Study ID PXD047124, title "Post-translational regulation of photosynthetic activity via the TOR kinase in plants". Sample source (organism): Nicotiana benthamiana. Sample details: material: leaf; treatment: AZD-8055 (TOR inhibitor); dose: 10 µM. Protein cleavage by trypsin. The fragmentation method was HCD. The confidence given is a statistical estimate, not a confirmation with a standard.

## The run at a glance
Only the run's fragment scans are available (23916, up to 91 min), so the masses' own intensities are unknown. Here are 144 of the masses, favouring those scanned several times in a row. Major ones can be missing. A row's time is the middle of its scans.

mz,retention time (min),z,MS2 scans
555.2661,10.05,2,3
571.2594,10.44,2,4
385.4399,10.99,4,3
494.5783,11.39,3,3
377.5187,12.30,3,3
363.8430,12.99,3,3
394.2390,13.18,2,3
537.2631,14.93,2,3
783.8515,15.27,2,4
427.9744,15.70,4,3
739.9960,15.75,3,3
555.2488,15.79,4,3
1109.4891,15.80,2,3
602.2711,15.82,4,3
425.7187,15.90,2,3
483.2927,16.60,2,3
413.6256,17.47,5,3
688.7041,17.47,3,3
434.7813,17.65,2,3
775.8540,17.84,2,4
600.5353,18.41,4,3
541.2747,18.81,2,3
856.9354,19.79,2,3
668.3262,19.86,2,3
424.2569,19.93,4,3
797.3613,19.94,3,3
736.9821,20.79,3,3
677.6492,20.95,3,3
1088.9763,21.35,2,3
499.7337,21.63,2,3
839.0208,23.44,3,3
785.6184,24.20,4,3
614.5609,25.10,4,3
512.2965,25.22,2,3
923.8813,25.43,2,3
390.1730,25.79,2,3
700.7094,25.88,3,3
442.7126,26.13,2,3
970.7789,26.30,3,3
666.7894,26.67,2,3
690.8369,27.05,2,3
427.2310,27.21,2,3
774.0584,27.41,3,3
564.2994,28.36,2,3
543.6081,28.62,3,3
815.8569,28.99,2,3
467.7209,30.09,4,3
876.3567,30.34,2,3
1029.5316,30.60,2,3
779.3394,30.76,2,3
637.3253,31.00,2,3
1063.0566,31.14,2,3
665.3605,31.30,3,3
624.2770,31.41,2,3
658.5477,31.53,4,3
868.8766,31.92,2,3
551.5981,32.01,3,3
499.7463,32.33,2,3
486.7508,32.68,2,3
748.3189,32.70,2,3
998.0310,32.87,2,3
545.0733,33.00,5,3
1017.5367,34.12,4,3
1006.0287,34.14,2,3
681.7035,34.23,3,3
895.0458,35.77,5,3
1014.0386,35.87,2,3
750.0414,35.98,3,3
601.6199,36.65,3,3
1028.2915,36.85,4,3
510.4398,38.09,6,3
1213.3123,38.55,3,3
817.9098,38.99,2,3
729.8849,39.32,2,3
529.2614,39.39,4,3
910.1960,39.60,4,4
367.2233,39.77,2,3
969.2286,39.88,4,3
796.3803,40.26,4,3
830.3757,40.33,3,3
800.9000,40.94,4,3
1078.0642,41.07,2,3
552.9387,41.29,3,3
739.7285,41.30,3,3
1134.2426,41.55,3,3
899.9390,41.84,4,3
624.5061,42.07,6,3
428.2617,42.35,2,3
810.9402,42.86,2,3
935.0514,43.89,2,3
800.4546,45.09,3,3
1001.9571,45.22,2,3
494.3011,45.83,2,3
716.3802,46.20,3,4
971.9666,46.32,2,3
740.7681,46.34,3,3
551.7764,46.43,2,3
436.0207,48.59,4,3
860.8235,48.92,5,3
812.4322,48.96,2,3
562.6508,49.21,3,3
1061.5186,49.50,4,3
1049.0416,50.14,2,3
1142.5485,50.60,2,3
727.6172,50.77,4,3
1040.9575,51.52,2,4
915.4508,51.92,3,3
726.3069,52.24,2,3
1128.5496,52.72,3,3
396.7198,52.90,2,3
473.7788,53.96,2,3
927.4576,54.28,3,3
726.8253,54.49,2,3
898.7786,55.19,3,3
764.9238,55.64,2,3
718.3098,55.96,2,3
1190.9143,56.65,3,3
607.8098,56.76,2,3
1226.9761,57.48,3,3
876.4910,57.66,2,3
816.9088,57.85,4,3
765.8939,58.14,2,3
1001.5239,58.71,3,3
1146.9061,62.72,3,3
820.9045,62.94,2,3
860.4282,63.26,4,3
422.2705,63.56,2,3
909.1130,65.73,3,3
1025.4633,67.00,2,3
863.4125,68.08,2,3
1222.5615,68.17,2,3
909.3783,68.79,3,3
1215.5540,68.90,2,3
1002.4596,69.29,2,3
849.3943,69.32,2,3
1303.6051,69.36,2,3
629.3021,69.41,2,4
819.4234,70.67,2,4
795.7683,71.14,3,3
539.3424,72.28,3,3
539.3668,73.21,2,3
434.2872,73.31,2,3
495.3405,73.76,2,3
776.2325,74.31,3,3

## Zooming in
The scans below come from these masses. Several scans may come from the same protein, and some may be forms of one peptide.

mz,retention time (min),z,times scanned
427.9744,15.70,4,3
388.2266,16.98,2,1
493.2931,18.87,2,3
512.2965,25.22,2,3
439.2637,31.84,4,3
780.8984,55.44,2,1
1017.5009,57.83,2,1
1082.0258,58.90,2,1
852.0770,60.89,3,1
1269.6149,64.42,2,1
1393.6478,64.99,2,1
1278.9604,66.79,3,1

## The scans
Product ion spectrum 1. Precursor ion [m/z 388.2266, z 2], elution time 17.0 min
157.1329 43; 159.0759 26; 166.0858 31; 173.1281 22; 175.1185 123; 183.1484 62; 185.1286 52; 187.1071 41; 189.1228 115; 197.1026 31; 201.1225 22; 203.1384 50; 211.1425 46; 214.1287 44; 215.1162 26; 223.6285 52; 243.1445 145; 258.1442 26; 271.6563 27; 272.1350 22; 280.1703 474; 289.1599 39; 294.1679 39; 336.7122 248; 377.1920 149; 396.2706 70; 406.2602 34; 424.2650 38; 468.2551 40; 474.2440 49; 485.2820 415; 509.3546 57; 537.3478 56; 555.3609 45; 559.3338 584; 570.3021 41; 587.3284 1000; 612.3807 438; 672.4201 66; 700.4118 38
Peak identities: y2 at 189.1228 | y5 at 555.3609 | y6 at 612.3807 | b3 at 377.1920 | b4 at 474.2440 | b5 at 587.3284 | b5^2 at 294.1679 | b6 at 700.4118 | b5-17 at 570.3021 | a5 at 559.3338 | a6 at 672.4201 | GRPL internal at 424.2650
Peptide candidates:
1. YGRPLLG: 0.99
From: Ribulose bisphosphate carboxylase large chain (rbcL, Q3C1J4, Nicotiana sylvestris)

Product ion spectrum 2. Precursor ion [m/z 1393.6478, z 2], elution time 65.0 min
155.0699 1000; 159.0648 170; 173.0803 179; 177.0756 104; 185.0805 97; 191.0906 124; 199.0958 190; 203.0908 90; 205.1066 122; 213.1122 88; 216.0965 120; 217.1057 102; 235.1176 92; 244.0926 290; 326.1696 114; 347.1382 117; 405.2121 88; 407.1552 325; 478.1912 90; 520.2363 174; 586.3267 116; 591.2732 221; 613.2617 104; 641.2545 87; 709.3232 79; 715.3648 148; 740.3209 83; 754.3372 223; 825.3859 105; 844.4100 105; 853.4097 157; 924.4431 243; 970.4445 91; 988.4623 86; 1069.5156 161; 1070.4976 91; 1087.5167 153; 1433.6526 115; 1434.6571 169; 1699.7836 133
Peak identities: y5 at 613.2617 | y15 at 1699.7836 | b2 at 244.0926 | b3 at 407.1552 | b4 at 520.2363 | b5 at 591.2732 | b6 at 754.3372 | b7 at 853.4097 | b8 at 924.4431 | b9 at 1087.5167 | a2 at 216.0965 | PLD internal at 326.1696 | TNM internal at 347.1382 | QYI internal at 405.2121 | PLDLFE internal at 715.3648
Peptide candidates:
1. DQYIAYVAYPLDLFEEGSVTNMFT: 0.90
From: Ribulose bisphosphate carboxylase large chain (rbcL, Q3C1J4, Nicotiana sylvestris)

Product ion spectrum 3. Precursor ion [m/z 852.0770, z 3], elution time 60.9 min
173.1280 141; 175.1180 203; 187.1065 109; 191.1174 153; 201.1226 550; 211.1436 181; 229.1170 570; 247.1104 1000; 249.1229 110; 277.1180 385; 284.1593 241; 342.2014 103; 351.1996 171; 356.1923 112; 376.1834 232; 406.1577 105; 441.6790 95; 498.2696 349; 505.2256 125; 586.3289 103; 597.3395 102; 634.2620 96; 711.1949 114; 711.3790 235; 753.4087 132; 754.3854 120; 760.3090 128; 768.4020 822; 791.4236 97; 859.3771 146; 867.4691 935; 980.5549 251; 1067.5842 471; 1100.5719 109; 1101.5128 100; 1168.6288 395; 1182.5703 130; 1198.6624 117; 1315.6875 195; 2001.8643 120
Peak identities: y3 at 351.1996 | y4 at 498.2696 | y5 at 597.3395 | y6 at 711.3790 | y6^2 at 356.1923 | y7 at 768.4020 | y8 at 867.4691 | y9 at 980.5549 | y10 at 1067.5842 | y11 at 1168.6288 | y12 at 1315.6875 | b2 at 229.1170 | b3 at 376.1834 | b4 at 505.2256 | b5 at 634.2620 | b7-18 at 760.3090 | b8-18 at 859.3771 | a2 at 201.1226 | SV internal at 187.1065 | FT internal at 249.1229 | FE internal at 277.1180 | FEE internal at 406.1577
Peptide candidates:
1. DLFEEGSVTNM(+15.99)FTSIVGNVFGFK: 0.99
From: Ribulose bisphosphate carboxylase large chain (rbcL, Q3C1J4, Nicotiana sylvestris)

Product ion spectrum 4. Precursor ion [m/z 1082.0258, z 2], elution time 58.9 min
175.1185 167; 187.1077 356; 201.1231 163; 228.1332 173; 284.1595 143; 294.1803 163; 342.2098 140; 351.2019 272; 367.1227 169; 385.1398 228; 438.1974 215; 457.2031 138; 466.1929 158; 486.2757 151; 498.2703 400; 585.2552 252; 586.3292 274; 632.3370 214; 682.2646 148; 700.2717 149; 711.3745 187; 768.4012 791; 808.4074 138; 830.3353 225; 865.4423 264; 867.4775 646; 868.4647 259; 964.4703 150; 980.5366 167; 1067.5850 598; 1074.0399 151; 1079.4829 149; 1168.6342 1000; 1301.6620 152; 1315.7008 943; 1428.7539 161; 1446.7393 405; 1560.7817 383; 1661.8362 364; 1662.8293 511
Against scan 3, this peptide measures about 391.17 Da lighter. Recurring here: scan 3's y3, y4, y6, y7, y8, y10, y11 and y12.
Peak identities: y2 at 294.1803 | y3 at 351.2019 | y4 at 498.2703 | y6 at 711.3745 | y7 at 768.4012 | y8 at 867.4775 | y10 at 1067.5850 | y11 at 1168.6342 | y12 at 1315.7008 | y13 at 1446.7393 | y14 at 1560.7817 | y15 at 1661.8362 | b6-18 at 585.2552 | b7-17 at 700.2717 | b8-18 at 830.3353 | SV internal at 187.1077 | VT internal at 201.1231 | y15 M+1 at 1662.8293
Peptide candidates:
1. EEGSVTNMFTSIVGNVFGFK: 0.99
From: Ribulose bisphosphate carboxylase large chain (rbcL, Q3C1J4, Nicotiana sylvestris)

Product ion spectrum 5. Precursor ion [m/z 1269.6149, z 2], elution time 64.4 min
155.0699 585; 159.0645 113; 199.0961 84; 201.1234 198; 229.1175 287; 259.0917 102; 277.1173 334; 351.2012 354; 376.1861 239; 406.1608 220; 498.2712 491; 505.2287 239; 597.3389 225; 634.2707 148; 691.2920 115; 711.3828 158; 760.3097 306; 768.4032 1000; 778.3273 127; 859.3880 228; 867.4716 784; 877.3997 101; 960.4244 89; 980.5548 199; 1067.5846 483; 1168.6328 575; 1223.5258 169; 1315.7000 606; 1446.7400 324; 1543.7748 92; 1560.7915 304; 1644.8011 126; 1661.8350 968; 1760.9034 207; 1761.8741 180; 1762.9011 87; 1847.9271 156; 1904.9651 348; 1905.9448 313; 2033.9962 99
Compared with scan 3, this peptide measures about 15.99 Da lighter. Shared peaks include that scan's y5, y6, y7, y8, y9, y10, y11 and y12.
Peak identities: y3 at 351.2012 | y4 at 498.2712 | y5 at 597.3389 | y6 at 711.3828 | y7 at 768.4032 | y8 at 867.4716 | y9 at 980.5548 | y10 at 1067.5846 | y11 at 1168.6328 | y12 at 1315.7000 | y13 at 1446.7400 | y14 at 1560.7915 | y15 at 1661.8350 | y16 at 1760.9034 | y17 at 1847.9271 | y18 at 1904.9651 | y19 at 2033.9962 | b2 at 229.1175 | b3 at 376.1861 | b4 at 505.2287 | b5 at 634.2707 | b6 at 691.2920 | b7 at 778.3273 | b8 at 877.3997 | b11 at 1223.5258 | y14-17 at 1543.7748 | y15-17 at 1644.8011 | b7-18 at 760.3097 | b8-18 at 859.3880 | b9-18 at 960.4244 | a2 at 201.1234 | EE internal at 259.0917 | FE internal at 277.1173 | FEE internal at 406.1608
Peptide candidates:
1. DLFEEGSVTNMFTSIVGNVFGFK: 0.99
From: Ribulose bisphosphate carboxylase large chain (rbcL, Q3C1J4, Nicotiana sylvestris)

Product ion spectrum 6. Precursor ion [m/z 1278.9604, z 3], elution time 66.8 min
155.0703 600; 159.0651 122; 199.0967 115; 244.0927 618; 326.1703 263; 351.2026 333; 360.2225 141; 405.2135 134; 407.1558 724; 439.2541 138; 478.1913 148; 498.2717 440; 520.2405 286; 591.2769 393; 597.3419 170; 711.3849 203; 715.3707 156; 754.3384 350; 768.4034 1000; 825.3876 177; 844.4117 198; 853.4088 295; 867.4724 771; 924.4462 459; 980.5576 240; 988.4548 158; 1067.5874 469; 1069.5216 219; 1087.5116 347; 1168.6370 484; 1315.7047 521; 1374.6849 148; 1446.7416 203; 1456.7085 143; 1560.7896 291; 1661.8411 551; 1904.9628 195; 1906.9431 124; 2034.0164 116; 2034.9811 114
Relative to scan 2, this peptide measures about 1048.58 Da heavier. Recurring here: that scan's b2, b3, b4, b5, b6, b7, b8 and b9. Shifted by that mass: scan 2's y5 to 1661.8411 (y15 here).
Peak identities: y3 at 351.2026 | y4 at 498.2717 | y5 at 597.3419 | y6 at 711.3849 | y7 at 768.4034 | y8 at 867.4724 | y9 at 980.5576 | y10 at 1067.5874 | y11 at 1168.6370 | y12 at 1315.7047 | y13 at 1446.7416 | y14 at 1560.7896 | y15 at 1661.8411 | y18 at 1904.9628 | y19 at 2034.0164 | y25^2 at 1374.6849 | b2 at 244.0927 | b3 at 407.1558 | b4 at 520.2405 | b5 at 591.2769 | b6 at 754.3384 | b7 at 853.4088 | b8 at 924.4462 | b9 at 1087.5116 | PLD internal at 326.1703 | QYI internal at 405.2135 | PLDL internal at 439.2541 | PLDLFE internal at 715.3707
Peptide candidates:
1. DQYIAYVAYPLDLFEEGSVTNMFTSIVGNVFGFK: 0.99
From: Ribulose bisphosphate carboxylase large chain (rbcL, Q3C1J4, Nicotiana sylvestris)

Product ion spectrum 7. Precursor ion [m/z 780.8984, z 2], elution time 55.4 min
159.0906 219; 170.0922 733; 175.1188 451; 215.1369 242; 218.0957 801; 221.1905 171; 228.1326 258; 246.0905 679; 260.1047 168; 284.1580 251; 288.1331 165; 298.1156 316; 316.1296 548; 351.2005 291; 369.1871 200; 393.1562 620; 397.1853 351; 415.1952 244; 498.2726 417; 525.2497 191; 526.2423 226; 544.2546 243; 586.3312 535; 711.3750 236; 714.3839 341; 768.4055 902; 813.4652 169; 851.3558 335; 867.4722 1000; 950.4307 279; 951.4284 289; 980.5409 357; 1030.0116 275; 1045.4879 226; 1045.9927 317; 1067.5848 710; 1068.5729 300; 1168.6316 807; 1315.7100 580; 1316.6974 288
Against scan 4, this peptide measures about 602.25 Da lighter. The peaks in common include that scan's y3, y4, y6, y7, y8, y10, y11 and y12.
Peak identities: y3 at 351.2005 | y4 at 498.2726 | y6 at 711.3750 | y7 at 768.4055 | y8 at 867.4722 | y9 at 980.5409 | y10 at 1067.5848 | y11 at 1168.6316 | y12 at 1315.7100 | b2 at 246.0905 | b3 at 393.1562 | a2 at 218.0957
Peptide candidates:
1. NMFTSIVGNVFGFK: 0.99
From: Ribulose bisphosphate carboxylase large chain (rbcL, Q3C1J4, Nicotiana sylvestris)

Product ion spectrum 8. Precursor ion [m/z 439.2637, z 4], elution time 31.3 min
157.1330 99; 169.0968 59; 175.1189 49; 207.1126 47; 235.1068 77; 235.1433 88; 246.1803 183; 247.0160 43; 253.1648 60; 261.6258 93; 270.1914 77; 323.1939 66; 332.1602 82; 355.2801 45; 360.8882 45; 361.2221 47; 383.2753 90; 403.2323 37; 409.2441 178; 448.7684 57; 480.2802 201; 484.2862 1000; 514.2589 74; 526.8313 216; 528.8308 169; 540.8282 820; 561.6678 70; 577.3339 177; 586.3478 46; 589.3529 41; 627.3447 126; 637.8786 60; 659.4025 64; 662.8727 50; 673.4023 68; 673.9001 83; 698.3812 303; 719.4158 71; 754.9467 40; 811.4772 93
Peak identities: y2 at 246.1803 | y3 at 409.2441 | y4 at 480.2802 | y5 at 577.3339 | y9^2 at 528.8308 | y10^2 at 586.3478 | y14^3 at 561.6678 | b6 at 698.3812 | b8^2 at 484.2862 | b8^3 at 323.1939 | b9^2 at 540.8282 | b9^3 at 360.8882 | b10^2 at 589.3529 | b11^2 at 637.8786 | b12^2 at 673.4023 | a2 at 157.1330 | PA internal at 169.0968 | AY-28 internal at 207.1126 | AY internal at 235.1068 | LR internal at 270.1914 | PAY internal at 332.1602 | LRL internal at 383.2753 | RLED internal at 514.2589 | b9^3 M+1 at 361.2221 | b12^2 M+1 at 673.9001
Peptide candidates:
1. ALRLEDLRIPPAYVK: 0.99
From: Ribulose bisphosphate carboxylase large chain (rbcL, Q3C1J4, Nicotiana sylvestris)

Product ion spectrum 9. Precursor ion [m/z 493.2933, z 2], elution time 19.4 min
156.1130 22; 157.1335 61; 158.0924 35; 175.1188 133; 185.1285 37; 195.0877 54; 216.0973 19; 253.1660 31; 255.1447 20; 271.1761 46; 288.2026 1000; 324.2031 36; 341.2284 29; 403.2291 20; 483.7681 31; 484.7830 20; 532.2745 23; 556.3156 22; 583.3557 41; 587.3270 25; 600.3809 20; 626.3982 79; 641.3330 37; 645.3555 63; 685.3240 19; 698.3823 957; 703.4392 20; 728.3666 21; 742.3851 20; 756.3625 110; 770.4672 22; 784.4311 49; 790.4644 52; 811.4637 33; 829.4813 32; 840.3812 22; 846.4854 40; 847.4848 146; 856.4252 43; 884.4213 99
Peak identities: y1 at 175.1188 | y2 at 288.2026 | y3 at 403.2291 | y4 at 532.2745 | y5 at 645.3555 | b2 at 185.1285 | b3 at 341.2284 | b5 at 583.3557 | b6 at 698.3823 | b7 at 811.4637 | y1-17 at 158.0924 | y2-17 at 271.1761 | y6-17 at 784.4311 | b3-17 at 324.2031 | a2 at 157.1335 | p-17^2 at 484.7830
Peptide candidates:
1. ALRLEDLR: 0.99
From: Ribulose bisphosphate carboxylase large chain (rbcL, Q3C1J4, Nicotiana sylvestris)

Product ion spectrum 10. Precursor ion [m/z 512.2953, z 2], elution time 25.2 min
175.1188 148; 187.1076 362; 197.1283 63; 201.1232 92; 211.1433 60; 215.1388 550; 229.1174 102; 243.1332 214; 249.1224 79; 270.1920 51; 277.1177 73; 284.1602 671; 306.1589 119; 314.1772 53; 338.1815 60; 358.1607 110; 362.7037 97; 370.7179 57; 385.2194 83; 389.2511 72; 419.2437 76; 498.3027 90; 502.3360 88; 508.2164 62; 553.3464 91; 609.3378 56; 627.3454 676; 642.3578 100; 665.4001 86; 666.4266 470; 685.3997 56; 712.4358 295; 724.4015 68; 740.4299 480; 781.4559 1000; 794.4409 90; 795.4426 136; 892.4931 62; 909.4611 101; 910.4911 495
Peak identities: y2 at 187.1076 | y3 at 284.1602 | y5 at 553.3464 | y6 at 666.4266 | y7 at 781.4559 | y8 at 910.4911 | b2 at 243.1332 | b3 at 358.1607 | b5 at 627.3454 | b5^2 at 314.1772 | b6 at 740.4299 | b6^2 at 370.7179 | b7^2 at 419.2437 | y8-18 at 892.4931 | b5-18 at 609.3378 | a2 at 215.1388 | a6 at 712.4358 | DL-28 internal at 201.1232 | IP internal at 211.1433 | DL internal at 229.1174 | LR internal at 270.1920 | DLR internal at 385.2194 | DLRI internal at 498.3027
Peptide candidates:
1. LEDLRIPPA: 0.99
From: Ribulose bisphosphate carboxylase large chain (rbcL, Q3C1J4, Nicotiana sylvestris)

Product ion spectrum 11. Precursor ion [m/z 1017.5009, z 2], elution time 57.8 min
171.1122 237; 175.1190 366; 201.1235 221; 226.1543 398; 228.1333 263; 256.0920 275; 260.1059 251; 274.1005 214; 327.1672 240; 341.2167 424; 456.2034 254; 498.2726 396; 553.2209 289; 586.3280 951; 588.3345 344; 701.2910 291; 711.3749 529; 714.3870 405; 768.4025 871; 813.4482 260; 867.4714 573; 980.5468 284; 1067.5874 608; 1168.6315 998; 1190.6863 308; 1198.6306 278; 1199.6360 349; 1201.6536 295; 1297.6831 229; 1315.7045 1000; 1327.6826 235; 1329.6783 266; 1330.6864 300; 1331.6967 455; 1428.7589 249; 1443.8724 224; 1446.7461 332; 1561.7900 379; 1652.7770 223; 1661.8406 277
Compared with scan 4, the neutral mass is about 129.05 Da lighter. Recurring here: scan 4's y6, y7, y8, y10, y11, y12, y13 and y15.
Peak identities: y4 at 498.2726 | y6 at 711.3749 | y7 at 768.4025 | y8 at 867.4714 | y9 at 980.5468 | y10 at 1067.5874 | y11 at 1168.6315 | y12 at 1315.7045 | y13 at 1446.7461 | y15 at 1661.8406 | b3 at 274.1005 | y12-18 at 1297.6831 | y13-18 at 1428.7589 | b3-18 at 256.0920 | b5-18 at 456.2034 | b7-18 at 701.2910 | VT internal at 201.1235
Peptide candidates:
1. EGSVTNMFTSIVGNVFGFK: 0.99
From: Ribulose bisphosphate carboxylase large chain (rbcL, Q3C1J4, Nicotiana sylvestris)

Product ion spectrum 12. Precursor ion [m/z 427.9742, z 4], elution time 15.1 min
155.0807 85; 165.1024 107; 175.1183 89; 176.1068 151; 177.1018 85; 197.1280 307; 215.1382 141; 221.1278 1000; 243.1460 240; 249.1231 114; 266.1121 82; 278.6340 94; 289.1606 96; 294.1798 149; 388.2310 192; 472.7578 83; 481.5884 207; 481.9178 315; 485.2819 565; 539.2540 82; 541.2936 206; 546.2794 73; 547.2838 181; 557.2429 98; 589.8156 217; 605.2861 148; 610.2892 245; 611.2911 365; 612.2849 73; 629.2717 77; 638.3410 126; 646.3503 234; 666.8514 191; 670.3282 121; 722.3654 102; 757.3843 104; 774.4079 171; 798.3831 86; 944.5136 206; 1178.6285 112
Peak identities: y4 at 547.2838 | y5 at 646.3503 | y6 at 774.4079 | y8 at 944.5136 | y8^2 at 472.7578 | y9^2 at 541.2936 | y10 at 1178.6285 | y10^2 at 589.8156 | y11^2 at 638.3410 | y12^2 at 666.8514 | b2 at 249.1231 | y6-17 at 757.3843 | y13-17^2 at 722.3654 | b6-18 at 610.2892 | a2 at 221.1278 | GP internal at 155.0807
Peptide candidates:
1. TFQGPPHGIQVERDK: 0.99
From: Ribulose bisphosphate carboxylase large chain (rbcL, Q3C1J4, Nicotiana sylvestris)

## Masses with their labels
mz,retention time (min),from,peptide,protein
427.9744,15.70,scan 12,TFQGPPHGIQVERDK,rbcL
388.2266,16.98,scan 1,YGRPLLG,rbcL
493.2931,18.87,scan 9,ALRLEDLR,rbcL
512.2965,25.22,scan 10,LEDLRIPPA,rbcL
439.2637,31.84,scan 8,ALRLEDLRIPPAYVK,rbcL
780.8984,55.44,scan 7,NMFTSIVGNVFGFK,rbcL
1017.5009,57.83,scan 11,EGSVTNMFTSIVGNVFGFK,rbcL
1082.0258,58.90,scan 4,EEGSVTNMFTSIVGNVFGFK,rbcL
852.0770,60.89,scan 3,DLFEEGSVTNM(+15.99)FTSIVGNVFGFK,rbcL
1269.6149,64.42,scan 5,DLFEEGSVTNMFTSIVGNVFGFK,rbcL
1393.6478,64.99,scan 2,DQYIAYVAYPLDLFEEGSVTNMFT,rbcL
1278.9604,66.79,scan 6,DQYIAYVAYPLDLFEEGSVTNMFTSIVGNVFGFK,rbcL

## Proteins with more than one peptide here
- Scans 1, 2, 3, 4, 5, 6, 7, 8, 9, 10, 11 and 12: 11 peptides of Ribulose bisphosphate carboxylase large chain (rbcL, Q3C1J4, Nicotiana sylvestris). These scans cover residues 95-128, 132-161 and 165-171 of its 477 residues.